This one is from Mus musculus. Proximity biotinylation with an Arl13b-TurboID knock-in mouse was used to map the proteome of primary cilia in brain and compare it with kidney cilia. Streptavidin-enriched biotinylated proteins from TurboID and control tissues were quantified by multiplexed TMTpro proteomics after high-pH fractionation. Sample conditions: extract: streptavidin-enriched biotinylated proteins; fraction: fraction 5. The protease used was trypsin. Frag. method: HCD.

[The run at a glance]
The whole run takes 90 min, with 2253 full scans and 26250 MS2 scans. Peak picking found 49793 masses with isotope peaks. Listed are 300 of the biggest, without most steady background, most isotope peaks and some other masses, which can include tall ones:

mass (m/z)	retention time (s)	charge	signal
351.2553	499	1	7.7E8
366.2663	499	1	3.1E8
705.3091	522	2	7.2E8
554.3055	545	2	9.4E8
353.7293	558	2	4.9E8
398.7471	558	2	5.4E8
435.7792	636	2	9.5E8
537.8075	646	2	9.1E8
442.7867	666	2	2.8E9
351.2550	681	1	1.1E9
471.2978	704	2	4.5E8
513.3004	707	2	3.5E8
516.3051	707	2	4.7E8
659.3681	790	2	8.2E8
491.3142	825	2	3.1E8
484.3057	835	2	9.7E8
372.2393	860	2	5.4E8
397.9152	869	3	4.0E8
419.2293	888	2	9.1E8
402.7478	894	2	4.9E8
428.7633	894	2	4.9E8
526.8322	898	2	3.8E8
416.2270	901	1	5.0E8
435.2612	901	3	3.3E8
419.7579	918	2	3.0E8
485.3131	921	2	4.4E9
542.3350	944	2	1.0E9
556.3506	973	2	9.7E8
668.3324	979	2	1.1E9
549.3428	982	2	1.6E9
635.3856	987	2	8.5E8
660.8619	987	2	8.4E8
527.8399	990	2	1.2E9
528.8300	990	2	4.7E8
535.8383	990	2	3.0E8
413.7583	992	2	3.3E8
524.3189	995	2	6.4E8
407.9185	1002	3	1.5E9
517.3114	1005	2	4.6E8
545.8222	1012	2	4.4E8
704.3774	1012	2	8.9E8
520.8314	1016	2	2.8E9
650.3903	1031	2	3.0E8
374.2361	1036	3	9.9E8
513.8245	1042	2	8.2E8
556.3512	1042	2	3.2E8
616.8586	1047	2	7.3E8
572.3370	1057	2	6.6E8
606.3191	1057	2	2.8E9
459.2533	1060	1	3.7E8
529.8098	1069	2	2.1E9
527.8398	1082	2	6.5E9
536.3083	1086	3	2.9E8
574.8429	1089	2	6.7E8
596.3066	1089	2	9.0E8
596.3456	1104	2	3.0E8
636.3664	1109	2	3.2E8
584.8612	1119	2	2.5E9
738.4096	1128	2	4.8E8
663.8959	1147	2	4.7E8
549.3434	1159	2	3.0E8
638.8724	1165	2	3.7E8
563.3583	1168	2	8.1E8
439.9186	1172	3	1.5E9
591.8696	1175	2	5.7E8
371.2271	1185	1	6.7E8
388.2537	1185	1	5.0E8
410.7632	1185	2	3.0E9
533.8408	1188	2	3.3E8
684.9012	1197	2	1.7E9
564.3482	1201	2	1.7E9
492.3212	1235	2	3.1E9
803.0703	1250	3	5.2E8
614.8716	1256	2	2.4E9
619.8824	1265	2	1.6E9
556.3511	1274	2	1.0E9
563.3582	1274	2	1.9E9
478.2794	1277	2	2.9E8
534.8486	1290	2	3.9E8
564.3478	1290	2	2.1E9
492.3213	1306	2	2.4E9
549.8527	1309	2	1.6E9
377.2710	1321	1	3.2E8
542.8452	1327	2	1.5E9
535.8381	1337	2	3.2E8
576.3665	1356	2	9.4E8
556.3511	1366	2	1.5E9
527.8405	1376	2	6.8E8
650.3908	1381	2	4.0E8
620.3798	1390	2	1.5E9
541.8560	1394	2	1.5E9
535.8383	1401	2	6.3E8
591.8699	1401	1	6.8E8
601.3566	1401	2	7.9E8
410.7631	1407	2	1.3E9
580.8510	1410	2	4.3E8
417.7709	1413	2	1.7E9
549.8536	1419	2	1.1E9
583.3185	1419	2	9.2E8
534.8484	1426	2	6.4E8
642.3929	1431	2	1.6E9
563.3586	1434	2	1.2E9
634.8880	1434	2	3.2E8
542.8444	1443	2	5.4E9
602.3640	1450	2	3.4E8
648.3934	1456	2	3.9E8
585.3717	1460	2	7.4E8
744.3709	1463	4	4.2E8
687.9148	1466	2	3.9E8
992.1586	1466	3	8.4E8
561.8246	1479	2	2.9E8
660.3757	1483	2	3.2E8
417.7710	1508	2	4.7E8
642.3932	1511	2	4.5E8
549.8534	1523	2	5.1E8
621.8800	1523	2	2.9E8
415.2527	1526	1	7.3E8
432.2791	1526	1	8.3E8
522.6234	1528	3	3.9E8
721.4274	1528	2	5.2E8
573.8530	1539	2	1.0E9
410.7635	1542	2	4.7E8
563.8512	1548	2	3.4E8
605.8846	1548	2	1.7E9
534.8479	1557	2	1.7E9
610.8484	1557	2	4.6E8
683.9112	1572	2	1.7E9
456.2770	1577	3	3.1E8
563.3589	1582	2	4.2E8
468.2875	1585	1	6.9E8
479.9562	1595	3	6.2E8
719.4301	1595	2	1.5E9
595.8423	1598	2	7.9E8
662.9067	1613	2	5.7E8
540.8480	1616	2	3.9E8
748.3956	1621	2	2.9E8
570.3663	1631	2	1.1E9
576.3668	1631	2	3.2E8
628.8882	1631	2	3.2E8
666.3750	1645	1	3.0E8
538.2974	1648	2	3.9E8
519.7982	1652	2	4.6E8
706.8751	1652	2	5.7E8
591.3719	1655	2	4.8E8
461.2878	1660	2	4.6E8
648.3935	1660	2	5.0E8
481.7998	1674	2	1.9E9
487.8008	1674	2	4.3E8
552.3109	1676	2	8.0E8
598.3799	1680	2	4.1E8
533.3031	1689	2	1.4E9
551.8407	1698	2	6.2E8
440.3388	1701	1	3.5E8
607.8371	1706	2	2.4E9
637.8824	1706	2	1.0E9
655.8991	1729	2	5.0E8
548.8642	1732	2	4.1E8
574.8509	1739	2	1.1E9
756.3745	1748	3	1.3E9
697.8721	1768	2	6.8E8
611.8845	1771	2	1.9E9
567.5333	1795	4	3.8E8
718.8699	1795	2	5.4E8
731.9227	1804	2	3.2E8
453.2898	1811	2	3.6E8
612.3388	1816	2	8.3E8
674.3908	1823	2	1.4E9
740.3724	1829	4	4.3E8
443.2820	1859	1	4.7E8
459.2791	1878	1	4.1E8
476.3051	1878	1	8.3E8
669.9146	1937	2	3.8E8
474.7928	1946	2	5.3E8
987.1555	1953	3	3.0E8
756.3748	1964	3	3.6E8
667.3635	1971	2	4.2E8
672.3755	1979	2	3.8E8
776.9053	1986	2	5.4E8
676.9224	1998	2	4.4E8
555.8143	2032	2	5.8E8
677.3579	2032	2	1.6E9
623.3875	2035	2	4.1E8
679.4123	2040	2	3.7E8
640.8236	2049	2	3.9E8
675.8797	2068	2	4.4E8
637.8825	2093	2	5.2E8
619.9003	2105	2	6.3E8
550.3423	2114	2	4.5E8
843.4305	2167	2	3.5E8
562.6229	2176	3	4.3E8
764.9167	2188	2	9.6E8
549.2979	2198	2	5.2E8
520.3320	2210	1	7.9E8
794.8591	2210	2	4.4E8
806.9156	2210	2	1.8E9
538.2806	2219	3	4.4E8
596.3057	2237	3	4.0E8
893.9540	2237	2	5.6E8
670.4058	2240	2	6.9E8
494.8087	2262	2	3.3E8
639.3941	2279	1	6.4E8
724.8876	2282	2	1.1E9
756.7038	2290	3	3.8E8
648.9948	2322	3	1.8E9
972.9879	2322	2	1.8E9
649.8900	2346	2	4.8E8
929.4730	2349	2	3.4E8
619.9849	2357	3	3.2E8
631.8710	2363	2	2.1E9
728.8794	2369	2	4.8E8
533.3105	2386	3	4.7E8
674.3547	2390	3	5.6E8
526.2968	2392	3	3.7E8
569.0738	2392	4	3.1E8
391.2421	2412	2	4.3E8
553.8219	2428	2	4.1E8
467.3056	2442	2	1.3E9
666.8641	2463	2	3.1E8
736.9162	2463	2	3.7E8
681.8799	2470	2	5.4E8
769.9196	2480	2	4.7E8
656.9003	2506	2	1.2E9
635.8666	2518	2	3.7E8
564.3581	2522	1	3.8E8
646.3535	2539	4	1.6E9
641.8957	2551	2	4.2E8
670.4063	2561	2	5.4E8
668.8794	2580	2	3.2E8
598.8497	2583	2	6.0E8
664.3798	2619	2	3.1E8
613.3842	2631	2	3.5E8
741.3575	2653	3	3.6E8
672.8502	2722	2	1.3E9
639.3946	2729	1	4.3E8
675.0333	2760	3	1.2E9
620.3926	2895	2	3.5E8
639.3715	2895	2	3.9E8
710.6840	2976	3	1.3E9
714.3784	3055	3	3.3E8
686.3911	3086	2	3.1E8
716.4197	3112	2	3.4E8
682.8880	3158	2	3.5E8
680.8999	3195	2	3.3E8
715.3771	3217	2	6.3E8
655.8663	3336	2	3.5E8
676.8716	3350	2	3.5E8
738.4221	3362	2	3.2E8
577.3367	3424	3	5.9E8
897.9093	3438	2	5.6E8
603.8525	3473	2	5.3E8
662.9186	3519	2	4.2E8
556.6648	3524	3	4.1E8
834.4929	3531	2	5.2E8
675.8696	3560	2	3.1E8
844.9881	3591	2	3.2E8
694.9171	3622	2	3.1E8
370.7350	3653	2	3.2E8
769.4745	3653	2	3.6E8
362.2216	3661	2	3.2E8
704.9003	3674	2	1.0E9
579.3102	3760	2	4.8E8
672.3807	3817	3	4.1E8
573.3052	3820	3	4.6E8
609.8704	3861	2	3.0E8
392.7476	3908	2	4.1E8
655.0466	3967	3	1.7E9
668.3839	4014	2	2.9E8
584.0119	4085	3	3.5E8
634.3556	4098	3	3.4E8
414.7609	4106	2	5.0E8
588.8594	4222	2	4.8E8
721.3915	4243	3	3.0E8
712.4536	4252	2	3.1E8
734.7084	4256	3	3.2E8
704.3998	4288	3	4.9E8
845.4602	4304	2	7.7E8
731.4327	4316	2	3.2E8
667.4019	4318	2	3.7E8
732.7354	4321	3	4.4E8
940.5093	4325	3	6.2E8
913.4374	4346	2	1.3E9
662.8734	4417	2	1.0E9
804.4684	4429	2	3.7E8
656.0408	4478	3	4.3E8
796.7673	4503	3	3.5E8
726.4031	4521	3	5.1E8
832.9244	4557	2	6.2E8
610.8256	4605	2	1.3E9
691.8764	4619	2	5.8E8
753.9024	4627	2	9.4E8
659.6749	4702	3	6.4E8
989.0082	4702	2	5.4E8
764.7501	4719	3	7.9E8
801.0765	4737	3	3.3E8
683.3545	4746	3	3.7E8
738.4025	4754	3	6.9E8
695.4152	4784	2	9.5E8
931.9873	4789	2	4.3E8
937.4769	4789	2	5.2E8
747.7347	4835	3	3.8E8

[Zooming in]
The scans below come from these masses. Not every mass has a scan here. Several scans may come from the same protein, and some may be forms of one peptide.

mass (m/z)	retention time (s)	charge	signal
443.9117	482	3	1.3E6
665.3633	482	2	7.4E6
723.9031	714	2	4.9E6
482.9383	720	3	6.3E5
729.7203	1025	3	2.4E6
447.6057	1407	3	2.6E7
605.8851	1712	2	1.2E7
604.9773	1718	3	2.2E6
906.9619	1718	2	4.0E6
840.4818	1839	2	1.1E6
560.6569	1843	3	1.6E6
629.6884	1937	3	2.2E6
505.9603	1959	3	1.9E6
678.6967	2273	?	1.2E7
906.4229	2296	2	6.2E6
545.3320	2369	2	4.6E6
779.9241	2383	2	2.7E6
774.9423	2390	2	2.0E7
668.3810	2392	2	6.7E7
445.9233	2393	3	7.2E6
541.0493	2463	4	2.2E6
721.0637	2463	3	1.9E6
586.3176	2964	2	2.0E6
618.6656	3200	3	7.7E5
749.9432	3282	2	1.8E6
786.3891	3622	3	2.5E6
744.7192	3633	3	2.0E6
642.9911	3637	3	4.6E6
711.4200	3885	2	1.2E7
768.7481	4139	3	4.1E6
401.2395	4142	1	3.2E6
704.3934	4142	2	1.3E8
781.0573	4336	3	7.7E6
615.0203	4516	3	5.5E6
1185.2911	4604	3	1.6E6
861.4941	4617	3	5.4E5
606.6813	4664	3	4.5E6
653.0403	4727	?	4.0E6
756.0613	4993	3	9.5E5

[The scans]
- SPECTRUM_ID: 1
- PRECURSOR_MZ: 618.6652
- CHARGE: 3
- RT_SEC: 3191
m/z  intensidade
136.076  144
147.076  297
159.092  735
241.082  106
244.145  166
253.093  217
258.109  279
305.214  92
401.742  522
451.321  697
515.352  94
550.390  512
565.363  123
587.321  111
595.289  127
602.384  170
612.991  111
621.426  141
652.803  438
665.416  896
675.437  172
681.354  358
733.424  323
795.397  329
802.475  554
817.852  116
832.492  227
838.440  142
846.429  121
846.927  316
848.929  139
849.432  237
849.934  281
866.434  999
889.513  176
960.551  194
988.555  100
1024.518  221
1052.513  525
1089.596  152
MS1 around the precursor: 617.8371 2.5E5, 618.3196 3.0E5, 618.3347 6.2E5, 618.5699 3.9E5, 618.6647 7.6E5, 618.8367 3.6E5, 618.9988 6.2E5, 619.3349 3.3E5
Assignments: 159.09 W immonium; 253.09 int(HD); 305.21 tag ion; 401.74 y4²⁺; 451.32 y1; 550.39 y2; 587.32 y7²⁺; 595.29 b7²⁺; 612.99 parent-NH3³⁺; 652.80 b8²⁺; 665.42 y3; 681.35 b3; 795.40 b4; 802.48 y4; 838.44 a5; 866.43 b5; 988.56 y5; 1024.52 a6; 1052.51 b6
Peptide call: (tmtpro)-FNDNAWHDVK(tmtpro), probability 99%

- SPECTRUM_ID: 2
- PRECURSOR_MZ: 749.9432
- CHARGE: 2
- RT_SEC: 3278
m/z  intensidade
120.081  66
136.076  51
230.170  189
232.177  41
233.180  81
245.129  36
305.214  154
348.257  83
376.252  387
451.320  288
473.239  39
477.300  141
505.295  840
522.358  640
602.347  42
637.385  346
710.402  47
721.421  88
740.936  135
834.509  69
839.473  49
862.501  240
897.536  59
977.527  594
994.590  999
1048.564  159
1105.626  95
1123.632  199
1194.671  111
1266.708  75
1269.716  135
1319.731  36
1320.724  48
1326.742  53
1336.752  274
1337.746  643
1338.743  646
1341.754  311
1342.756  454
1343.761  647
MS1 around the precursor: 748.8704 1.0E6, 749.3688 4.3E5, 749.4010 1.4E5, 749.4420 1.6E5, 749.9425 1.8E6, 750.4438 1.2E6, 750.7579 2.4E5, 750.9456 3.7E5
Assignments: 120.08 F immonium; 245.13 int(PF); 305.21 tag ion; 348.26 a1; 376.25 b1; 451.32 y1; 473.24 int(PFID); 477.30 a2; 505.30 b2; 522.36 y2; 602.35 b3; 637.39 y3; 740.94 parent-H2O²⁺; 834.51 a5; 862.50 b5; 897.54 y5; 977.53 b6; 994.59 y6; 1048.56 b7; 1105.63 y7-H2O; 1123.63 y7
Peptide call: (tmtpro)-AEPFIDAK(tmtpro), probability 99%

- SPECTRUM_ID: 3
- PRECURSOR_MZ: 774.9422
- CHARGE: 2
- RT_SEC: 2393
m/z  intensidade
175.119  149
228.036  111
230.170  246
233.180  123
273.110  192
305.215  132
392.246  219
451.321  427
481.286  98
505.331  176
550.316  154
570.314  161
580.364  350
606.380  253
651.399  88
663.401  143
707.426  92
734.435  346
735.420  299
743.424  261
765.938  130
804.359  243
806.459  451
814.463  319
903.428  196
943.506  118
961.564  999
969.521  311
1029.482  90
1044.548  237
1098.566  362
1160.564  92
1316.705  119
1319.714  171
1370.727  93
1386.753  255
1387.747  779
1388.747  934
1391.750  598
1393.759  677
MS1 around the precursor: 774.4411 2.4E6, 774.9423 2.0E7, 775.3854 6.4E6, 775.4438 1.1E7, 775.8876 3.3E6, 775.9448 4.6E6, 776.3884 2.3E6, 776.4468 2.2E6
Assignments: 305.22 tag ion; 392.25 b1; 451.32 y1; 505.33 b2; 570.31 y7-H2O²⁺; 580.36 y2; 606.38 b3; 707.43 a4; 735.42 b4; 743.42 y3; 765.94 parent-H2O²⁺; 806.46 b5; 814.46 y4; 943.51 y5; 969.52 b6; 1044.55 y6; 1098.57 b7
Peptide call: (tmtpro)-SLTEAYEK(tmtpro), probability 99%

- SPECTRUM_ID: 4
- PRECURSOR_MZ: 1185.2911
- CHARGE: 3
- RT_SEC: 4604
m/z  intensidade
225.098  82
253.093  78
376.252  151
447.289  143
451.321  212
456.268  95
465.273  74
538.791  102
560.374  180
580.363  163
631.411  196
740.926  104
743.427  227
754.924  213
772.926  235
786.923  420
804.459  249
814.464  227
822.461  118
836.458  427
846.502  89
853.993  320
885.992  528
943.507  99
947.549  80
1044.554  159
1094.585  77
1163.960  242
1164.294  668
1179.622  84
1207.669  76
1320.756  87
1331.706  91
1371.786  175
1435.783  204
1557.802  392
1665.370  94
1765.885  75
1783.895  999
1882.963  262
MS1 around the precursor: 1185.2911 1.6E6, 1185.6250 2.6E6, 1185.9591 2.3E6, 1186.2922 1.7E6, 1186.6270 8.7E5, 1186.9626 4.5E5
Relative to scan 3, this peptide measures about 2004.98 Da heavier. The peaks in common include that scan's y1, y2, y3, y4, y5 and y6.
Assignments: 225.10 int(DH-CO); 253.09 int(DH); 376.25 b1; 447.29 b2; 451.32 y1; 560.37 b3; 580.36 y2; 631.41 b4; 743.43 y3; 786.92 b13²⁺; 814.46 y4; 836.46 b14²⁺; 846.50 b7; 885.99 b15²⁺; 943.51 y5; 947.55 b8; 1044.55 y6; 1094.59 b9; 1163.96 parent-CH4SO³⁺; 1164.29 parent-CH4SO³⁺ iso1; 1179.62 parent-NH3³⁺; 1207.67 b10; 1320.76 b11; 1331.71 y9; 1371.79 b12-CH4SO; 1435.78 b12; 1557.80 y11; 1765.89 y13-H2O; 1783.90 y13; 1882.96 y14
Peptide call: (tmtpro)-AALAGGTTM(ox)IIDHVVPEPESSLTEAYEK(tmtpro), probability 99%

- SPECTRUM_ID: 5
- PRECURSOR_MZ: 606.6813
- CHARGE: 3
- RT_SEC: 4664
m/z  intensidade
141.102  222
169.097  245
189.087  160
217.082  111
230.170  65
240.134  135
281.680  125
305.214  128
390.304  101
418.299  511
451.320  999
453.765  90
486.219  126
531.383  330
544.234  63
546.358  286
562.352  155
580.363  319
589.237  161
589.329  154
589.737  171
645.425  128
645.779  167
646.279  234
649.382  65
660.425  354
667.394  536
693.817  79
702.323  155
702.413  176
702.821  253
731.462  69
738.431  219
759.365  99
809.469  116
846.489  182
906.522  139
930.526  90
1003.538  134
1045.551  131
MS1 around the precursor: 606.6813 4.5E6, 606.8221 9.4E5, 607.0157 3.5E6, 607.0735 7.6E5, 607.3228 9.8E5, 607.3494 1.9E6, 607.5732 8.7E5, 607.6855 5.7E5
Assignments: 305.21 tag ion; 390.30 a1; 418.30 b1; 546.36 b2; 589.33 y5; 645.43 b3; 702.41 y6; 930.53 y8; 1003.54 b6; 1045.55 y9
Peptide call: (tmtpro)-IQVQDDLLETLAR, probability 99%

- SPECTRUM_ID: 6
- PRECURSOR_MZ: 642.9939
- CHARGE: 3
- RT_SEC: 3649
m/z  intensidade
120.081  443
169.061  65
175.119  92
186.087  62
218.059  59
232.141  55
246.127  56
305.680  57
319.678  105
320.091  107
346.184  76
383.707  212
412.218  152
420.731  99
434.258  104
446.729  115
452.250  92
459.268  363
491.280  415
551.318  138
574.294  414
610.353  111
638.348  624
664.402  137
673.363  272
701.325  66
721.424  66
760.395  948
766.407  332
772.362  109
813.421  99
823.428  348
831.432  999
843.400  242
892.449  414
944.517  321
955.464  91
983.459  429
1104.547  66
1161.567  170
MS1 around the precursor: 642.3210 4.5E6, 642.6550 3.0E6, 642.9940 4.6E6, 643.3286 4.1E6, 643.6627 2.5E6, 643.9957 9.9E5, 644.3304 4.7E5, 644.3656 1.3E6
Assignments: 120.08 F immonium; 175.12 y1; 186.09 int(QG); 218.06 int(GC(cam)); 232.14 y2; 346.18 y3; 434.26 b1; 459.27 y4; 491.28 b2; 574.29 y5; 610.35 a3; 638.35 b3; 673.36 y6; 760.40 y7; 766.41 b4; 813.42 y8-H2O; 823.43 b5; 831.43 y8; 944.52 y9; 955.46 a6; 983.46 b6; 1104.55 y10; 1161.57 y11
Peptide call: (tmtpro)-EGFQGC(cam)LASVDLNGR, probability 99%
Looks chimeric with: (tmtpro)-M(ox)VIGM(ox)DVAASEFYR [z=3] - 551.32 b2; 664.40 b3; 701.33 y5; 721.42 b4; 772.36 y6; 843.40 y7

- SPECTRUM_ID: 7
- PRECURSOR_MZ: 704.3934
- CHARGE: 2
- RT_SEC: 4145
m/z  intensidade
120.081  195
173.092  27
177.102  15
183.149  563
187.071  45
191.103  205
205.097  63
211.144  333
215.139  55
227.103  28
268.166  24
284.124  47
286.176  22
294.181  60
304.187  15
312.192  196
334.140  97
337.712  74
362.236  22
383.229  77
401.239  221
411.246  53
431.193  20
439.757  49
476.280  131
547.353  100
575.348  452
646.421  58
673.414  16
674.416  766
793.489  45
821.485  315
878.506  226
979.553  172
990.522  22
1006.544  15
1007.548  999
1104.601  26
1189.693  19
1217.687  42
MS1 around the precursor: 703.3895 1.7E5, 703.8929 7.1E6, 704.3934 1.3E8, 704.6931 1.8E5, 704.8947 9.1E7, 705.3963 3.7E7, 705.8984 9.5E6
Assignments: 120.08 F immonium; 173.09 y2-H2O; 177.10 int(FG-CO); 183.15 int(PI-CO); 187.07 int(GE); 191.10 y2; 205.10 int(FG); 211.14 int(PI); 215.14 int(IT); 227.10 int(EP); 284.12 int(GEP); 286.18 y3-H2O; 294.18 int(PIT-H2O); 304.19 y3; 312.19 int(PIT); 334.14 int(FGE); 362.24 b1; 383.23 y4-H2O; 401.24 y4; 431.19 int(FGEP); 476.28 b2; 547.35 a3; 575.35 b3; 646.42 a4; 674.42 b4; 793.49 a5; 821.49 b5; 878.51 b6; 979.55 a7; 990.52 b7-NH3; 1007.55 b7; 1104.60 b8; 1189.69 a9; 1217.69 b9
Peptide call: (tmtpro)-GNVVFGEPITA, probability 99%

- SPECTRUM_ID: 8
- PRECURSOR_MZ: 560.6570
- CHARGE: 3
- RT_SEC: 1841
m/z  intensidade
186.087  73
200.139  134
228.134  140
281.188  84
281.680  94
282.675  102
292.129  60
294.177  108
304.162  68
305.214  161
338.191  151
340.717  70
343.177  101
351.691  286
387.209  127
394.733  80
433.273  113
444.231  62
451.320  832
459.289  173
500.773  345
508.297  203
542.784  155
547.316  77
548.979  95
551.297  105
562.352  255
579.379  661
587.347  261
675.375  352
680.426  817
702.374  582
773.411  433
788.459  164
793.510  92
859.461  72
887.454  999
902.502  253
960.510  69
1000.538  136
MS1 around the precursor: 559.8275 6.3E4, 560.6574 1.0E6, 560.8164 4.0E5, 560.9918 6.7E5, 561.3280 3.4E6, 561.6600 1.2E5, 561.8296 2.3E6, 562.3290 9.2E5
Assignments: 186.09 int(GQ); 200.14 int(NL-CO); 228.13 int(NL); 281.68 y2-NH3²⁺; 305.21 tag ion; 340.72 y3²⁺; 451.32 y1; 459.29 b2; 547.32 y7²⁺; 562.35 y2-NH3; 579.38 y2; 587.35 b3; 680.43 y3; 702.37 b4; 773.41 b5; 793.51 y4; 859.46 a6; 887.45 b6; 1000.54 b7
Peptide call: (tmtpro)-PGQDANLTQK(tmtpro), probability 99%

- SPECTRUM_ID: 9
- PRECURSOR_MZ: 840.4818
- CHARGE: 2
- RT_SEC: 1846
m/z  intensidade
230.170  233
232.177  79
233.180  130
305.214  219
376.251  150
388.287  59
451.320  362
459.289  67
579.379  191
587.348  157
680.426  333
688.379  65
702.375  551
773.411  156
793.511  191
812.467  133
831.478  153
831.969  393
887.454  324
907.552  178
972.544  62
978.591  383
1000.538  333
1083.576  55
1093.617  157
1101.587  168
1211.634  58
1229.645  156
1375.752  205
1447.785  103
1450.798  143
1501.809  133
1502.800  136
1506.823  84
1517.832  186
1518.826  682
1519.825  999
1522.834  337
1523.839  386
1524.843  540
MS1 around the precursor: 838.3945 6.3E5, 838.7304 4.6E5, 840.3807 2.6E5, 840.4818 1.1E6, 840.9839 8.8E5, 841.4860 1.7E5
The same neutral mass as scan 8, at another charge and at about the same time. Shared peaks include scan 8's b4, b5, b6, b7, y1, y2, y3 and y4.
Assignments: 305.21 tag ion; 451.32 y1; 459.29 b2; 579.38 y2; 587.35 b3; 680.43 y3; 702.38 b4; 773.41 b5; 793.51 y4; 831.48 parent-H2O²⁺; 831.97 parent-NH3²⁺; 887.45 b6; 907.55 y5; 972.54 a7; 978.59 y6; 1000.54 b7; 1083.58 b8-H2O; 1093.62 y7; 1101.59 b8; 1211.63 b9-H2O; 1229.65 b9
Peptide call: (tmtpro)-PGQDANLTQK(tmtpro), probability 99%

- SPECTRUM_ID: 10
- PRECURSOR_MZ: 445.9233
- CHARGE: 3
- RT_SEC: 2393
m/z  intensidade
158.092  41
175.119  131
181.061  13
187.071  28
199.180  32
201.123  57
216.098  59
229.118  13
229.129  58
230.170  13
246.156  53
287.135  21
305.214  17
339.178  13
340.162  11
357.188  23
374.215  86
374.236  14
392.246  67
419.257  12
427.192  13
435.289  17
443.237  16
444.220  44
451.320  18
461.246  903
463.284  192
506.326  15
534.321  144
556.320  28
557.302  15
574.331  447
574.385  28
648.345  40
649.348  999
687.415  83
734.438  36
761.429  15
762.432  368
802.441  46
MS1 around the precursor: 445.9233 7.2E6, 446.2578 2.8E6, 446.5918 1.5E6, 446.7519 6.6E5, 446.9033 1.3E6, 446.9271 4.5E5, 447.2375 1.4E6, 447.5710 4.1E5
Assignments: 158.09 y1-NH3; 175.12 y1; 187.07 int(AD); 201.12 int(IS); 216.10 int(SQ); 229.12 int(DL); 229.13 y2-NH3; 246.16 y2; 287.14 int(SQA); 305.21 tag ion; 357.19 y3-NH3; 374.22 y3; 392.25 b1; 435.29 a2; 443.24 y4-H2O; 444.22 y4-NH3; 461.25 y4; 463.28 b2; 506.33 a3; 534.32 b3; 556.32 y5-H2O; 557.30 y5-NH3; 574.33 y5; 649.35 b4; 687.42 y6; 734.44 a5; 762.43 b5; 802.44 y7
Peptide call: (tmtpro)-SAADLISQAR, probability 99%

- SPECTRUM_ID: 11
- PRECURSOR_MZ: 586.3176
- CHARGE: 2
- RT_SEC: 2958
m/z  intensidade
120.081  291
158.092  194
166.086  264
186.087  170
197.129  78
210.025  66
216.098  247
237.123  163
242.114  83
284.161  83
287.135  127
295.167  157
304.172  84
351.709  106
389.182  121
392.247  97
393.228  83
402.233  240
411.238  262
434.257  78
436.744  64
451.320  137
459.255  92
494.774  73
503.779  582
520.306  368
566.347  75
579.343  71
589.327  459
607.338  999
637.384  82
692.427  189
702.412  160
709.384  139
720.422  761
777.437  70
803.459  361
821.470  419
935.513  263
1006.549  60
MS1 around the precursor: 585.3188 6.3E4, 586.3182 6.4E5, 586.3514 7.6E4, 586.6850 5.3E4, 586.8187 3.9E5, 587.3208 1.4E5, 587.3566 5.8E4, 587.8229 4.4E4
Assignments: 120.08 F immonium; 158.09 int(NA-CO); 166.09 y1; 186.09 int(NA); 216.10 int(QS); 237.12 y2; 287.14 int(TNA); 392.25 b1; 520.31 b2; 579.34 a3; 589.33 b3-H2O; 607.34 b3; 692.43 a4; 702.41 b4-H2O; 720.42 b4; 803.46 b5-H2O; 821.47 b5; 935.51 b6; 1006.55 b7
Peptide call: (tmtpro)-SQSLTNAF, probability 99%

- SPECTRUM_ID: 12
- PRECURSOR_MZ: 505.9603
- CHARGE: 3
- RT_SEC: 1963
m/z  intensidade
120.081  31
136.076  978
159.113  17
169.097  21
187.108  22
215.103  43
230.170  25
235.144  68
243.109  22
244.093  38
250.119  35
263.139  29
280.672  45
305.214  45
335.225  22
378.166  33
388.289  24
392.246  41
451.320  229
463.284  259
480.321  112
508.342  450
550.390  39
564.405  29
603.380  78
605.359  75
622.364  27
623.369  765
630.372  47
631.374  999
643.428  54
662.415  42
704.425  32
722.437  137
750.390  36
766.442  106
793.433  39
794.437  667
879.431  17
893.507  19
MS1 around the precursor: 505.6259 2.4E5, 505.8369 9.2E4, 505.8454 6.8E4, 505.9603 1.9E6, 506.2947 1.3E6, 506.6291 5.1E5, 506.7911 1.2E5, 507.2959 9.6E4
Assignments: 136.08 Y immonium; 169.10 int(AP); 187.11 int(VD-CO); 215.10 int(VD); 235.14 int(YV-CO); 263.14 int(YV); 305.21 tag ion; 378.17 int(YVD); 392.25 b1; 451.32 y1; 463.28 b2; 508.34 y2; 603.38 a4; 605.36 y3-H2O; 623.37 y3; 631.37 b4; 704.43 y4-H2O; 722.44 y4; 766.44 a5; 794.44 b5; 893.51 b6
Peptide call: (tmtpro)-SAPAYVDGK(tmtpro), probability 99%

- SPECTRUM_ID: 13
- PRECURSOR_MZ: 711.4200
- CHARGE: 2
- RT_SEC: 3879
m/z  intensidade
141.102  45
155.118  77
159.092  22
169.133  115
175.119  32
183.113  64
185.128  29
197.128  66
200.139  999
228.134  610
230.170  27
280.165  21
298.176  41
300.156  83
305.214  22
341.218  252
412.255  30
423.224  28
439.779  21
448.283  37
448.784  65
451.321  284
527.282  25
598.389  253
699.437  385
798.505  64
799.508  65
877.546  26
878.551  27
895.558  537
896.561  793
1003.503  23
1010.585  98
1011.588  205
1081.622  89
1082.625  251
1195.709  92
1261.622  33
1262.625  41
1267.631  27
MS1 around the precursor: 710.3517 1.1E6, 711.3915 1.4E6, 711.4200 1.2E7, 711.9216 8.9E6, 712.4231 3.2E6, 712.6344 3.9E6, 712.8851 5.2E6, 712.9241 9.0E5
Assignments: 169.13 int(PV-CO); 185.13 int(IA); 197.13 int(PV); 200.14 a2; 228.13 b2; 280.17 int(PVT-H2O); 298.18 int(PVT); 300.16 int(IAD); 305.21 tag ion; 341.22 b3; 412.26 b4; 448.28 y5²⁺; 451.32 y1; 527.28 b5; 598.39 y2; 699.44 y3; 798.51 y4; 799.51 y4 iso1; 877.55 y5-H2O; 878.55 y5-H2O iso1; 895.56 y5; 1010.59 y6; 1081.62 y7
Peptide call: NIIADPVTFK(tmtpro), probability 99%

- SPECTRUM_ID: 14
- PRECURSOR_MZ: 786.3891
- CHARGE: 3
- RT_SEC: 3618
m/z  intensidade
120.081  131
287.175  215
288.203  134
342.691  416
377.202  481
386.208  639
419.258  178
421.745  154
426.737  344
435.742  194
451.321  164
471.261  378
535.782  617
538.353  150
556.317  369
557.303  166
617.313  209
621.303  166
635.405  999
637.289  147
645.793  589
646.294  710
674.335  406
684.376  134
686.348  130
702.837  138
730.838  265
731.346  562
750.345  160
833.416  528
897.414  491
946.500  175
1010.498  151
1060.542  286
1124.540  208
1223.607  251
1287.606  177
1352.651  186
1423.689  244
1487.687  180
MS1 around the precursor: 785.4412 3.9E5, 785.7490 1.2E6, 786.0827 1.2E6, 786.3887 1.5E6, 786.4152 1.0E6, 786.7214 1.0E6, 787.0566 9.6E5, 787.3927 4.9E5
Assignments: 120.08 F immonium; 288.20 y2; 342.69 b3²⁺; 377.20 b4-H2O²⁺; 386.21 b4²⁺; 419.26 b1; 426.74 b5-H2O²⁺; 435.74 b5²⁺; 471.26 b6²⁺; 535.78 b7²⁺; 556.32 b2; 557.30 y5-CH4SO; 617.31 b8²⁺; 621.30 y5; 674.34 b9²⁺; 684.38 b3; 686.35 y6-CH4SO; 750.35 y6; 833.42 y7-CH4SO; 897.41 y7; 946.50 y8-CH4SO; 1010.50 y8; 1060.54 y9-CH4SO; 1124.54 y9; 1223.61 y10-CH4SO; 1287.61 y10; 1352.65 y11-CH4SO; 1423.69 y12-CH4SO; 1487.69 y12
Peptide call: (tmtpro)-NHQSVAEYNIFEGM(ox)ELR, probability 99%

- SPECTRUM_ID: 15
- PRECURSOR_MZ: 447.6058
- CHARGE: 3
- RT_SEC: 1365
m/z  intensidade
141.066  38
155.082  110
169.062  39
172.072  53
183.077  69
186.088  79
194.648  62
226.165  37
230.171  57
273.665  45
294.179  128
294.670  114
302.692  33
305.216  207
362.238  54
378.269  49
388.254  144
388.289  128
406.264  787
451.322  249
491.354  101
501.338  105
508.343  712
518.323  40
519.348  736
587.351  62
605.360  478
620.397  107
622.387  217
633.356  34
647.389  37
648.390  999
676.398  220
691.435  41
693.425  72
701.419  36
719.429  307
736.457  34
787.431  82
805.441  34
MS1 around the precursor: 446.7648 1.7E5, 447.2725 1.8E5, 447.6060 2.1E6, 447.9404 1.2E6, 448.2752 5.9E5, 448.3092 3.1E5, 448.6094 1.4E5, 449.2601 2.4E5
Assignments: 172.07 int(NG); 186.09 int(AN); 226.17 y1²⁺; 305.22 tag ion; 378.27 a1; 406.26 b1; 451.32 y1; 491.35 a2; 501.34 b2-H2O; 508.34 y2; 519.35 b2; 605.36 y3-NH3; 620.40 a3; 622.39 y3; 648.39 b3; 676.40 y4-NH3; 691.44 a4; 693.43 y4; 701.42 b4-H2O; 719.43 b4; 805.44 y5-NH3
Peptide call: (tmtpro)-TIEANGK(tmtpro), probability 99%

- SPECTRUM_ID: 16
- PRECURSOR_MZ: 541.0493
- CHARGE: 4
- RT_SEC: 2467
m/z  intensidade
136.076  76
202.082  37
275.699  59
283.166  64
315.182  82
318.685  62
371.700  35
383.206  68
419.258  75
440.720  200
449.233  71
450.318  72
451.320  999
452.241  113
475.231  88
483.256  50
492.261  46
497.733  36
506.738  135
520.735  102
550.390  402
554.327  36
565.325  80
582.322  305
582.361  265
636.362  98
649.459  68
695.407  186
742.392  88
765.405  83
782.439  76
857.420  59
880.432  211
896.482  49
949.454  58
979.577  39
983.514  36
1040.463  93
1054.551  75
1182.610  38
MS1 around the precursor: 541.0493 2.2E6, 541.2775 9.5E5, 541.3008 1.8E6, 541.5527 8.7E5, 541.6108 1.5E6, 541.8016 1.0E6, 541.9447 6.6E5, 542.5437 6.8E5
Assignments: 136.08 Y immonium; 202.08 int(SN); 275.70 y2²⁺; 419.26 b1; 451.32 y1; 550.39 y2; 554.33 y8²⁺; 582.32 b2; 649.46 y3; 695.41 b3; 765.41 b4-NH3; 782.44 b4; 896.48 b5; 979.58 y7; 983.51 b6; 1054.55 b7; 1182.61 b8
Peptide call: (tmtpro)-NYISNSAQSN(deam)GAVVK(tmtpro), probability 95%

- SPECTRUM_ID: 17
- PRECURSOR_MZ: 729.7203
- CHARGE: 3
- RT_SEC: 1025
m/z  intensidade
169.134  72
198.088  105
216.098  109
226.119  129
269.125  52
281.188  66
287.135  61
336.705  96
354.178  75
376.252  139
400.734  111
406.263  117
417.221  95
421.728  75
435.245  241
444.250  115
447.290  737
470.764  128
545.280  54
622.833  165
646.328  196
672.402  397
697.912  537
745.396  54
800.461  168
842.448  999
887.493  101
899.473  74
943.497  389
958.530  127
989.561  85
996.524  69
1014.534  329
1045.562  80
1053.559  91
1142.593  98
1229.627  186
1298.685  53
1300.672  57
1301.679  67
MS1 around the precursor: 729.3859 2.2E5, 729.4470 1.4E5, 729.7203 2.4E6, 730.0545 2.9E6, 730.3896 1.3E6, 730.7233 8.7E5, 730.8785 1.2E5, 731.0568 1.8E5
Assignments: 198.09 int(QS-H2O); 216.10 int(QS); 226.12 int(PQ); 269.13 int(QSA-H2O); 287.14 int(QSA); 354.18 int(PQQ); 376.25 b1; 417.22 y4; 421.73 y8²⁺; 447.29 b2; 545.28 y5; 646.33 y6; 672.40 b4; 745.40 y7; 800.46 b5; 842.45 y8; 887.49 b6; 943.50 y9; 958.53 b7; 996.52 y10-H2O; 1014.53 y10; 1045.56 b8; 1142.59 y11; 1229.63 y12; 1300.67 y13; 1301.68 y13 iso1
Peptide call: (tmtpro)-AAPQQSASQATPVTQGQGR, probability 99%

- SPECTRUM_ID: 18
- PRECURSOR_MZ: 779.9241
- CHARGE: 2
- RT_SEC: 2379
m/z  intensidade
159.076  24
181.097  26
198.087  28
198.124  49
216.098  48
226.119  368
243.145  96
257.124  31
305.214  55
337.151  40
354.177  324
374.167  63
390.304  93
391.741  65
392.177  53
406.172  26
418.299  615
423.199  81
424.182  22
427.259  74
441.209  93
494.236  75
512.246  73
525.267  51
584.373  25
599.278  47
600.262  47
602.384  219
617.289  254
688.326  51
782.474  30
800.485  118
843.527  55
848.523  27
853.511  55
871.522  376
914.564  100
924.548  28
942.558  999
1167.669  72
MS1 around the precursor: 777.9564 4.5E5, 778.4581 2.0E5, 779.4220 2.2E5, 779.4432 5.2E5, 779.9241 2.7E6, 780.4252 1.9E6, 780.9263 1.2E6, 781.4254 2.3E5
Assignments: 159.08 y2-H2O; 198.09 int(QS-H2O); 198.12 int(PQ-CO); 216.10 int(QS); 226.12 int(PQ); 257.12 int(QQ); 305.21 tag ion; 354.18 int(PQQ); 374.17 y4-H2O; 390.30 a1; 392.18 y4; 418.30 b1; 441.21 int(PQQS); 512.25 int(PQQSA); 525.27 int(PSPTAA); 584.37 b3-H2O; 599.28 y6-H2O; 600.26 y6-NH3; 602.38 b3; 617.29 y6; 688.33 y7; 782.47 b5-H2O; 800.49 b5; 843.53 a6; 853.51 b6-H2O; 871.52 b6; 914.56 a7; 924.55 b7-H2O; 942.56 b7; 1167.67 b9
Peptide call: (tmtpro)-LPSPTAAPQQSAS, probability 99%

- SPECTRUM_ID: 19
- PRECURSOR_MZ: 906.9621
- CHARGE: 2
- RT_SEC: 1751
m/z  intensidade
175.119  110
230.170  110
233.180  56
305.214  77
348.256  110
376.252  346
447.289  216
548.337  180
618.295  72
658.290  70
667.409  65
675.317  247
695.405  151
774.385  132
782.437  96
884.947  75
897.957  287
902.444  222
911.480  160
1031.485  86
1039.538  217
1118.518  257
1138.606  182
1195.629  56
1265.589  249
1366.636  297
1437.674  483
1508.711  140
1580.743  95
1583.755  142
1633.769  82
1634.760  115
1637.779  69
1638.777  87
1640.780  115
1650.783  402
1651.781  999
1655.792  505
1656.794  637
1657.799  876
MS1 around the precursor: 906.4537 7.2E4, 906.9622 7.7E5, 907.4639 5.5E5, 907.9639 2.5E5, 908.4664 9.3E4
Assignments: 175.12 y1; 305.21 tag ion; 348.26 a1; 376.25 b1; 447.29 b2; 548.34 b3; 618.30 y8; 658.29 y9-NH3; 667.41 a4; 675.32 y9; 695.41 b4; 774.39 y10; 782.44 b5; 897.96 parent-H2O²⁺; 902.44 y11; 911.48 b6; 1031.49 y12; 1039.54 b7; 1118.52 y13; 1138.61 b8; 1195.63 b9; 1265.59 y14; 1366.64 y15; 1437.67 y16
Peptide call: (tmtpro)-AATFSEQVGGGSGGAGR, probability 99%

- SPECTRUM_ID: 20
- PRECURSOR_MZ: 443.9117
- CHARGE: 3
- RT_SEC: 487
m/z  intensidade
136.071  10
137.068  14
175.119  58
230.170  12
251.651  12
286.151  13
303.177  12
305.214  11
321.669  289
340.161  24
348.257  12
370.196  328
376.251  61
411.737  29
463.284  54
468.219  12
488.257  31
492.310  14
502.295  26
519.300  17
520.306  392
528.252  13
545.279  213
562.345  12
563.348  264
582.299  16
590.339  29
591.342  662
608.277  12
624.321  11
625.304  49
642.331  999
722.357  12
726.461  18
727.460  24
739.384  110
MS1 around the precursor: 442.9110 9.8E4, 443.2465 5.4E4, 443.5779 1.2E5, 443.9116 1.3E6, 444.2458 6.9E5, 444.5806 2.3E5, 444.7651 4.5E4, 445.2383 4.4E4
Assignments: 175.12 y1; 286.15 y2-NH3; 303.18 y2; 305.21 tag ion; 321.67 y6²⁺; 340.16 int(PGGQ); 348.26 a1; 370.20 y7²⁺; 376.25 b1; 463.28 b2; 468.22 int(PGGQQ); 488.26 y4; 492.31 a3; 502.30 b3-H2O; 520.31 b3; 528.25 y5-NH3; 545.28 y5; 563.35 a4; 591.34 b4; 625.30 y6-NH3; 642.33 y6; 722.36 y7-NH3; 739.38 y7
Peptide call: (tmtpro)-ASGAPPGGQQR, probability 99%

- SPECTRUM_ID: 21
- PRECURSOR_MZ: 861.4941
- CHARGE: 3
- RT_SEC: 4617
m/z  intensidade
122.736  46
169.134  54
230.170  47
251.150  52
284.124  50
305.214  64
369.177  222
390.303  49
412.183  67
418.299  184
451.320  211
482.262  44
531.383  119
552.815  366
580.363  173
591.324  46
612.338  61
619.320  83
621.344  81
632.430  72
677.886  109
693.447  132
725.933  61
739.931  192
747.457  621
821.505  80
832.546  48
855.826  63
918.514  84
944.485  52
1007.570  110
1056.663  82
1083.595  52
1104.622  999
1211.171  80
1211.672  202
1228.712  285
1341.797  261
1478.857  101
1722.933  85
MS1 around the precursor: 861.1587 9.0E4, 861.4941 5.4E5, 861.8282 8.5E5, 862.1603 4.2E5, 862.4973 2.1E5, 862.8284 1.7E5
Assignments: 251.15 int(LH); 284.12 int(PGE); 305.21 tag ion; 369.18 int(PVGD); 390.30 a1; 412.18 int(PGEQ); 418.30 b1; 451.32 y1; 482.26 int(PVGDL); 531.38 b2; 552.82 y7²⁺; 580.36 y2; 612.34 y8-H2O²⁺; 619.32 int(PVGDLH); 621.34 y8²⁺; 632.43 b3; 677.89 y9²⁺; 693.45 y3; 739.93 b11²⁺; 747.46 b4; 821.51 y4; 855.83 parent-NH3³⁺; 918.51 y14²⁺; 1007.57 y6; 1056.66 b7; 1104.62 y7; 1228.71 b9; 1341.80 b10; 1478.86 b11; 1722.93 y13
Peptide call: (tmtpro)-LLTDIPVGDLHPGEQLEK(tmtpro), probability 99%

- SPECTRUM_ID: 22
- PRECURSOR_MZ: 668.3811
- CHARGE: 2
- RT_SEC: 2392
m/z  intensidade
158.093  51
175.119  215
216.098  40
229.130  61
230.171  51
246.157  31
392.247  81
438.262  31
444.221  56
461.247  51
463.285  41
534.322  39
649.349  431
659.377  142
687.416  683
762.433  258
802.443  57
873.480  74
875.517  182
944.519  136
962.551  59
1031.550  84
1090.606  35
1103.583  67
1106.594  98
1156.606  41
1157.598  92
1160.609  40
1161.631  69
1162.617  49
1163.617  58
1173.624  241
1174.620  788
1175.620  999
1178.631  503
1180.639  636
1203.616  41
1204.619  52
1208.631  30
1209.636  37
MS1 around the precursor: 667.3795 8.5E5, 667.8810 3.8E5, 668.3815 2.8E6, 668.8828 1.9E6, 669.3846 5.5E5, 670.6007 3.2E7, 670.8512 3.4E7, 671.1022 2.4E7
The same neutral mass as scan 10, at another charge and at about the same time. Recurring here: scan 10's b3, b4, b5, y1, y2, y4, y6 and y7.
Assignments: 158.09 y1-NH3; 175.12 y1; 216.10 int(SQ); 229.13 y2-NH3; 246.16 y2; 392.25 b1; 444.22 y4-NH3; 461.25 y4; 463.29 b2; 534.32 b3; 649.35 b4; 659.38 parent-H2O²⁺; 687.42 y6; 762.43 b5; 802.44 y7; 873.48 y8; 875.52 b6; 944.52 y9; 962.55 b7; 1090.61 b8
Peptide call: (tmtpro)-SAADLISQAR, probability 99%

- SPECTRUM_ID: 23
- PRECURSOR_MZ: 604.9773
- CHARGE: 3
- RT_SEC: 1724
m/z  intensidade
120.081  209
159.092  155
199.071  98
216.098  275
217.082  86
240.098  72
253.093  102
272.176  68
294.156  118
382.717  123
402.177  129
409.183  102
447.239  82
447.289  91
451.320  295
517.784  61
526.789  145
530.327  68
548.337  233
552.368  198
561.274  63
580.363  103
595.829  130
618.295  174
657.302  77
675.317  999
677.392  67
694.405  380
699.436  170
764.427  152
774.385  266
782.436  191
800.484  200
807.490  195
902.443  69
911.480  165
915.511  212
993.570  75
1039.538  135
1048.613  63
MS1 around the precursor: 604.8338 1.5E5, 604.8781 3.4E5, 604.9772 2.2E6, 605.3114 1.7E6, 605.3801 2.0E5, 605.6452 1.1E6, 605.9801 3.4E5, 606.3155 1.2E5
The same neutral mass as scan 19, at another charge and at about the same time. Recurring here: scan 19's b3, b5, b6, b7, y8, y9, y10 and y11.
Assignments: 120.08 F immonium; 199.07 int(SE-H2O); 217.08 int(SE); 447.29 b2; 530.33 b3-H2O; 548.34 b3; 561.27 y7; 618.30 y8; 657.30 y9-H2O; 675.32 y9; 677.39 b4-H2O; 764.43 b5-H2O; 774.39 y10; 782.44 b5; 902.44 y11; 911.48 b6; 1039.54 b7
Peptide call: (tmtpro)-AATFSEQVGGGSGGAGR, probability 99%

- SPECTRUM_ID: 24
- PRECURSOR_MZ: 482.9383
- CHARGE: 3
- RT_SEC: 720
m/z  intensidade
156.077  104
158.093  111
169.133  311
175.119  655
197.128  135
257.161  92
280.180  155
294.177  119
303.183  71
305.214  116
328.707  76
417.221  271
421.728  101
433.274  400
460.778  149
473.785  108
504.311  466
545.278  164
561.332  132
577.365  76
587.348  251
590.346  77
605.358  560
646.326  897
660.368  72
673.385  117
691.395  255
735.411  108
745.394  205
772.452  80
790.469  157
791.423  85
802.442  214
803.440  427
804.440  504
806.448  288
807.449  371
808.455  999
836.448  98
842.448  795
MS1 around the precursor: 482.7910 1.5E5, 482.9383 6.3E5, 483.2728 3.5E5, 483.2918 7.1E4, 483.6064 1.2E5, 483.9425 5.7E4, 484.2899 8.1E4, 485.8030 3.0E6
Relative to scan 17, the neutral mass is about 740.35 Da lighter. The peaks in common include scan 17's y4, y5, y6, y7, y8 and y8²⁺.
Assignments: 158.09 y1-NH3; 169.13 int(PV-CO); 175.12 y1; 197.13 int(PV); 305.21 tag ion; 417.22 y4; 421.73 y8²⁺; 433.27 b1; 504.31 b2; 545.28 y5; 577.37 a3; 587.35 b3-H2O; 605.36 b3; 646.33 y6; 745.39 y7; 842.45 y8
Peptide call: (tmtpro)-QATPVTQGQGR, probability 99%

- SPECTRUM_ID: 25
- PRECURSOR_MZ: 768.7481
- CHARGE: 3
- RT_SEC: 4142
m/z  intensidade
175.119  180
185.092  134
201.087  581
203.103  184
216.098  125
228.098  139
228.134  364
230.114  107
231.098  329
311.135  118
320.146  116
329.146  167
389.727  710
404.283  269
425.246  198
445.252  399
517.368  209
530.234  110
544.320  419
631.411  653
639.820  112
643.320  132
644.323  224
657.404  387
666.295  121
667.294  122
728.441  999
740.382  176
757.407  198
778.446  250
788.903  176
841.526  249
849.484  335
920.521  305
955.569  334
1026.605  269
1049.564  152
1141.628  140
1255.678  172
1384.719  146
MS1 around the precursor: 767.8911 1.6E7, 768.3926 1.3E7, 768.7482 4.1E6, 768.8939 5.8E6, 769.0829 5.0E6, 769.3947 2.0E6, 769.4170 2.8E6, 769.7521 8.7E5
Assignments: 175.12 y1; 201.09 int(AE); 228.13 int(LN); 404.28 b1; 445.25 y4; 517.37 b2; 544.32 y5; 631.41 b3; 657.40 y6; 728.44 y7; 778.45 b4; 841.53 y8; 849.48 b5; 920.52 b6; 955.57 y9; 1026.61 y10; 1049.56 b7; 1141.63 y11; 1255.68 y12; 1384.72 y13
Peptide call: (tmtpro)-VLNM(ox)AAENDANIAIVGNVR, probability 99%

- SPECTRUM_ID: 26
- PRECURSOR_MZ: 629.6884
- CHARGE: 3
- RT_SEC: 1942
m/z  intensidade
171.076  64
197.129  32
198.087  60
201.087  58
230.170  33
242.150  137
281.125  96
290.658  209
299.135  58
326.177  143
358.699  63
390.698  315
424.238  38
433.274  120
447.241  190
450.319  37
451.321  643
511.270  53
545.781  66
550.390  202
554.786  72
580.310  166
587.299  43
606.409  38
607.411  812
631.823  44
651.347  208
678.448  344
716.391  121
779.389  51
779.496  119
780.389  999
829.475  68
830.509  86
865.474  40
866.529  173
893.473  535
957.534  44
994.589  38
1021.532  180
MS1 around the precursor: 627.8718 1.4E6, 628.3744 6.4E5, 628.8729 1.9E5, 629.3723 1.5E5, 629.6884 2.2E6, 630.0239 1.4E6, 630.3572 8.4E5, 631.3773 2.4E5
Assignments: 201.09 int(AE); 242.15 int(IQ); 433.27 b1; 451.32 y1; 550.39 y2; 580.31 b2; 607.41 y3; 651.35 b3; 678.45 y4; 716.39 b4-CH4SO; 779.50 y5; 780.39 b4; 829.48 b5-CH4SO; 865.47 a5; 866.53 y6; 893.47 b5; 957.53 b6-CH4SO; 994.59 y7; 1021.53 b6
Peptide call: (tmtpro)-QM(ox)AEIQSTAGVK(tmtpro), probability 99%

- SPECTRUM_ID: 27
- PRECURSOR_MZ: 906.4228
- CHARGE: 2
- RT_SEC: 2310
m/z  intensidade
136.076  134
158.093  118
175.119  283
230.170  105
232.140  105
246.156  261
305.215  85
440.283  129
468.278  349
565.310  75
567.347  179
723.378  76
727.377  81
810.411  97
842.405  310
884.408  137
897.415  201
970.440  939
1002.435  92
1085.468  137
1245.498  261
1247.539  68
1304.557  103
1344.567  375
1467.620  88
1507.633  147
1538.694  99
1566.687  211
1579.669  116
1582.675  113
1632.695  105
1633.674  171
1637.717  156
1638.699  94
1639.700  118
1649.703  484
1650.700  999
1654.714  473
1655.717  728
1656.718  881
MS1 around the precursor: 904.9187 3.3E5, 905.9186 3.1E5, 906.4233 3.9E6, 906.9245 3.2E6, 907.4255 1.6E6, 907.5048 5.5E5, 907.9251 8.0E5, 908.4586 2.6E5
Assignments: 136.08 Y immonium; 158.09 y1-NH3; 175.12 y1; 232.14 y2; 305.22 tag ion; 440.28 a1; 468.28 b1; 565.31 y5; 567.35 b2; 723.38 y7; 727.38 b3; 810.41 y8; 842.41 b4; 897.42 parent-H2O²⁺; 970.44 y9; 1002.44 b5; 1085.47 y10; 1245.50 y11; 1247.54 b8; 1304.56 b9; 1344.57 y12; 1467.62 b10; 1637.72 b12
Peptide call: (tmtpro)-YVC(cam)DC(cam)SGTGYLGR, probability 99%

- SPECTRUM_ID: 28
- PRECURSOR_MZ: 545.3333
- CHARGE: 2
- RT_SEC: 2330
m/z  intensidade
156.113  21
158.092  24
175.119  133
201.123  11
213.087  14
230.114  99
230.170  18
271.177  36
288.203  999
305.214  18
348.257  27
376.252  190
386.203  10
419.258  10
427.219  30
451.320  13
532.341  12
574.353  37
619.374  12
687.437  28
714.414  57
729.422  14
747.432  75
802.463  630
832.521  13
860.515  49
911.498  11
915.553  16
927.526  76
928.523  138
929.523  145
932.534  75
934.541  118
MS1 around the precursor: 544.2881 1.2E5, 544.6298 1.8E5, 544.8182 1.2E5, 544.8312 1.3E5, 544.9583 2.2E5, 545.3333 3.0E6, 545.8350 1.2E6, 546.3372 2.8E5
Assignments: 158.09 y1-NH3; 175.12 y1; 271.18 y2-NH3; 288.20 y2; 305.21 tag ion; 348.26 a1; 376.25 b1; 386.20 y3-NH3; 427.22 int(PTID); 574.35 b3; 687.44 b4; 714.41 y6; 802.46 b5; 915.55 b6
Peptide call: (tmtpro)-APTIDIR, probability 98%

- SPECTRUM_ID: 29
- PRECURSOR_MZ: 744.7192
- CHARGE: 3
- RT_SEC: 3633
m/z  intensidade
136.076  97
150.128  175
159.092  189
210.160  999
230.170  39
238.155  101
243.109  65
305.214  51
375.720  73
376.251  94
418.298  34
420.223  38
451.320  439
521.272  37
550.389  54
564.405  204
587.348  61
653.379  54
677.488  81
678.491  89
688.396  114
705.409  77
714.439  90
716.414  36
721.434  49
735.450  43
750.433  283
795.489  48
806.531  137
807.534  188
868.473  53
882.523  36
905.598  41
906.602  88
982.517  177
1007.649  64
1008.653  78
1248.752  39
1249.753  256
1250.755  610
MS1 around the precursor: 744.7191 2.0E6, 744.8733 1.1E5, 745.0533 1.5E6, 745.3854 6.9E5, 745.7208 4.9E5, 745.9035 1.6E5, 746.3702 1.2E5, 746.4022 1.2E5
Assignments: 136.08 Y immonium; 159.09 W immonium; 305.21 tag ion; 375.72 y4²⁺; 418.30 b1; 451.32 y1; 653.38 y3; 705.41 b4; 750.43 y4; 868.47 b5; 982.52 b6
Peptide call: (tmtpro)-LASEYNWGGAEPSDK(tmtpro), probability 99%

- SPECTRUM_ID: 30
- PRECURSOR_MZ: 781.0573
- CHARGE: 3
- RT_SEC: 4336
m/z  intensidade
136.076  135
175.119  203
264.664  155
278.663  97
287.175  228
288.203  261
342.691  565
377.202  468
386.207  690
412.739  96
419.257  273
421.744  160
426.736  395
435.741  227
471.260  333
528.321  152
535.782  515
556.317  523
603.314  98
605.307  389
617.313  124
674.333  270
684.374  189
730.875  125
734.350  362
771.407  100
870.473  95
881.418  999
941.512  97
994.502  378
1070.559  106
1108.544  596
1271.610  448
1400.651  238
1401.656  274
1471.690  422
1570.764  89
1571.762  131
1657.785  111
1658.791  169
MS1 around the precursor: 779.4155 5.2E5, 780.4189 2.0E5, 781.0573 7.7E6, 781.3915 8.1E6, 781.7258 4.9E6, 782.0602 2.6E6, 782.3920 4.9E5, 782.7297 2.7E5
Compared with scan 14, the neutral mass is about 16.00 Da lighter. Shared peaks include scan 14's b3²⁺, b4²⁺, b5²⁺, b6²⁺, b7²⁺, b8²⁺, b9²⁺ and y2. Shifted by that mass: scan 14's y5 to 605.31, y6 to 734.35, y7 to 881.42, y8 to 994.50, y9 to 1108.54.
Assignments: 136.08 Y immonium; 175.12 y1; 278.66 b2²⁺; 288.20 y2; 342.69 b3²⁺; 377.20 b4-H2O²⁺; 386.21 b4²⁺; 419.26 b1; 426.74 b5-H2O²⁺; 435.74 b5²⁺; 471.26 b6²⁺; 528.32 a2; 535.78 b7²⁺; 556.32 b2; 605.31 y5; 617.31 b8²⁺; 674.33 b9²⁺; 684.37 b3; 730.88 b10²⁺; 734.35 y6; 771.41 b4; 870.47 b5; 881.42 y7; 941.51 b6; 994.50 y8; 1070.56 b7; 1108.54 y9; 1271.61 y10; 1400.65 y11; 1401.66 y11 iso1; 1471.69 y12; 1570.76 y13; 1571.76 y13 iso1; 1657.79 y14; 1658.79 y14 iso1
Peptide call: (tmtpro)-NHQSVAEYNIFEGMELR, probability 99%

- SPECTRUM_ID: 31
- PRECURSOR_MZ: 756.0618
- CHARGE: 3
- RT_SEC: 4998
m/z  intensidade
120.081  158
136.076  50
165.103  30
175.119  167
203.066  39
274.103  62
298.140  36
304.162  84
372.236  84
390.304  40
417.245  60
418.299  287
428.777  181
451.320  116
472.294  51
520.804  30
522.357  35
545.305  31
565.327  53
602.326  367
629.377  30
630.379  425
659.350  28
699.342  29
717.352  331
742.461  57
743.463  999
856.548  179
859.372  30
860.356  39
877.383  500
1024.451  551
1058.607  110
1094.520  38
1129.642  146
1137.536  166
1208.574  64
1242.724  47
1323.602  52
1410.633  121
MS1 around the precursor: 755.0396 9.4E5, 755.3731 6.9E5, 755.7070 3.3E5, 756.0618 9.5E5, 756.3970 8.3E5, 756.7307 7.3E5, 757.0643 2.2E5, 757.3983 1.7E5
Assignments: 120.08 F immonium; 175.12 y1; 203.07 int(SD); 274.10 int(SDA); 304.16 y2; 390.30 a1; 417.25 y3; 418.30 b1; 545.31 y4; 602.33 y5; 630.38 b3; 699.34 y6-H2O; 717.35 y6; 743.46 b4; 856.55 b5; 859.37 y7-H2O; 860.36 y7-NH3; 877.38 y7; 1024.45 y8; 1058.61 b7; 1129.64 b8; 1137.54 y9; 1208.57 y10; 1242.72 b9; 1323.60 y11; 1410.63 y12
Peptide call: (tmtpro)-LPDLISDALFC(cam)N(deam)GQIER, probability 99%

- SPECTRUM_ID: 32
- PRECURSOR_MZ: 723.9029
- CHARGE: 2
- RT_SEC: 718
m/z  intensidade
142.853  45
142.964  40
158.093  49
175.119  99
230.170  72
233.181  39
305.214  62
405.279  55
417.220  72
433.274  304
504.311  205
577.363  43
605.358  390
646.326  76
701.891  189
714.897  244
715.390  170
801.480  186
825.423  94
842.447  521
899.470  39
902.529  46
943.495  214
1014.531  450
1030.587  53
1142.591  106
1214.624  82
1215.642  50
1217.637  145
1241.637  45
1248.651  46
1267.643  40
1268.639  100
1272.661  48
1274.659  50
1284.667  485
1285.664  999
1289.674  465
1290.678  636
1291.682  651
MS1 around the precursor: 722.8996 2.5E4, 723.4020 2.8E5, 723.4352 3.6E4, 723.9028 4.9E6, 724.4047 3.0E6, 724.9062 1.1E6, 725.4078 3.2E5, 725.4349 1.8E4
The same neutral mass as scan 24, at another charge and at about the same time. Recurring here: that scan's b1, b2, b3, y1, y4, y6 and y8.
Assignments: 158.09 y1-NH3; 175.12 y1; 305.21 tag ion; 405.28 a1; 417.22 y4; 433.27 b1; 504.31 b2; 577.36 a3; 605.36 b3; 646.33 y6; 714.90 parent-H2O²⁺; 715.39 parent-NH3²⁺; 801.48 b5; 825.42 y8-NH3; 842.45 y8; 902.53 b6; 943.50 y9; 1014.53 y10; 1030.59 b7
Peptide call: (tmtpro)-QATPVTQGQGR, probability 99%

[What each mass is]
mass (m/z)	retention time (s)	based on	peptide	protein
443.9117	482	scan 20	(tmtpro)-ASGAPPGGQQR	Syn1
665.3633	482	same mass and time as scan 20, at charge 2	(tmtpro)-ASGAPPGGQQR	Syn1
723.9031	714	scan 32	(tmtpro)-QATPVTQGQGR	Syn1
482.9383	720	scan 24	(tmtpro)-QATPVTQGQGR	Syn1
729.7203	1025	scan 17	(tmtpro)-AAPQQSASQATPVTQGQGR	Syn1
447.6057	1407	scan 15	(tmtpro)-TIEANGK(tmtpro)	Dpysl3
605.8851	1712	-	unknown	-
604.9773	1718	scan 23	(tmtpro)-AATFSEQVGGGSGGAGR	Syn1
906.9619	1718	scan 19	(tmtpro)-AATFSEQVGGGSGGAGR	Syn1
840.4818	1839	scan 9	(tmtpro)-PGQDANLTQK(tmtpro)	Trappc11
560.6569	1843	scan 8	(tmtpro)-PGQDANLTQK(tmtpro)	Trappc11
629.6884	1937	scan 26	(tmtpro)-QM(ox)AEIQSTAGVK(tmtpro)	Nrxn1
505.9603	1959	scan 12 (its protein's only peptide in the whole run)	(tmtpro)-SAPAYVDGK(tmtpro)	Nell2 (rests on one peptide)
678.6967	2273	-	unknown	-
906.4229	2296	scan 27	(tmtpro)-YVC(cam)DC(cam)SGTGYLGR	Nrxn1
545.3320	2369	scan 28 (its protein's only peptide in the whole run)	(tmtpro)-APTIDIR	Gabrg2 (rests on one peptide)
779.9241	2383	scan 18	(tmtpro)-LPSPTAAPQQSAS	Syn1
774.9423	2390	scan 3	(tmtpro)-SLTEAYEK(tmtpro)	Dpysl3
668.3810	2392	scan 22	(tmtpro)-SAADLISQAR	Dpysl3
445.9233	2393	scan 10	(tmtpro)-SAADLISQAR	Dpysl3
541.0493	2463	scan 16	(tmtpro)-NYISNSAQSN(deam)GAVVK(tmtpro)	Nrxn1 (or a close relative)
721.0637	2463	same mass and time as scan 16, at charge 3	(tmtpro)-NYISNSAQSN(deam)GAVVK(tmtpro)	Nrxn1 (or a close relative)
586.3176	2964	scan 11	(tmtpro)-SQSLTNAF	Syn1 (or a close relative)
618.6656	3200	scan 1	(tmtpro)-FNDNAWHDVK(tmtpro)	Nrxn1 (or a close relative)
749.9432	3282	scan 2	(tmtpro)-AEPFIDAK(tmtpro)	Syn1 (or a close relative)
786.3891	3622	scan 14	(tmtpro)-NHQSVAEYNIFEGM(ox)ELR	Dpysl3
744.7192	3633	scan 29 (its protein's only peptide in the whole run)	(tmtpro)-LASEYNWGGAEPSDK(tmtpro)	Scyl1 (rests on one peptide)
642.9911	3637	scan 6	(tmtpro)-EGFQGC(cam)LASVDLNGR	Nrxn1
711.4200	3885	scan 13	NIIADPVTFK(tmtpro)	Nrxn1 (or a close relative)
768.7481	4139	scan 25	(tmtpro)-VLNM(ox)AAENDANIAIVGNVR	Nrxn1
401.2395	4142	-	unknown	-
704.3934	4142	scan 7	(tmtpro)-GNVVFGEPITA	Dpysl3
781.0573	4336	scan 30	(tmtpro)-NHQSVAEYNIFEGMELR	Dpysl3
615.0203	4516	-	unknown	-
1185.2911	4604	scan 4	(tmtpro)-AALAGGTTM(ox)IIDHVVPEPESSLTEAYEK(tmtpro)	Dpysl3
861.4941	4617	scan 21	(tmtpro)-LLTDIPVGDLHPGEQLEK(tmtpro)	Trappc11
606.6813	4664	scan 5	(tmtpro)-IQVQDDLLETLAR	Adam11
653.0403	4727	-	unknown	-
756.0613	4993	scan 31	(tmtpro)-LPDLISDALFC(cam)N(deam)GQIER	Nrxn1

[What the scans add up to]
- Scans 1, 6, 13, 16, 25, 26, 27 and 31: 8 peptides of Neurexin-1 (Nrxn1, Q9CS84). These scans cover residues 362-371, 665-676, 705-717, 908-917, 1054-1085, 1314-1332 and 1477-1491 of its 1514 residues. 3 of the peptides could also come from a close relative.
- Scans 2, 11, 17, 18, 19, 20, 23, 24 and 32: 7 peptides of Synapsin-1 (Syn1, O88935). These scans cover residues 92-108, 304-311, 508-531, 577-587 and 664-671 of its 706 residues. 2 of the peptides could also come from a close relative.
- Scans 3, 4, 7, 10, 14, 15, 22 and 30: 6 peptides of Dihydropyrimidinase-related protein 3 (Dpysl3, Q62188). These scans cover residues 57-63, 95-122, 259-268, 271-281 and 424-440 of its 570 residues.
- Scans 8, 9 and 21: 2 peptides of Trafficking protein particle complex subunit 11 (Trappc11, B2RXC1). These scans cover residues 795-804 and 822-839 of its 1133 residues.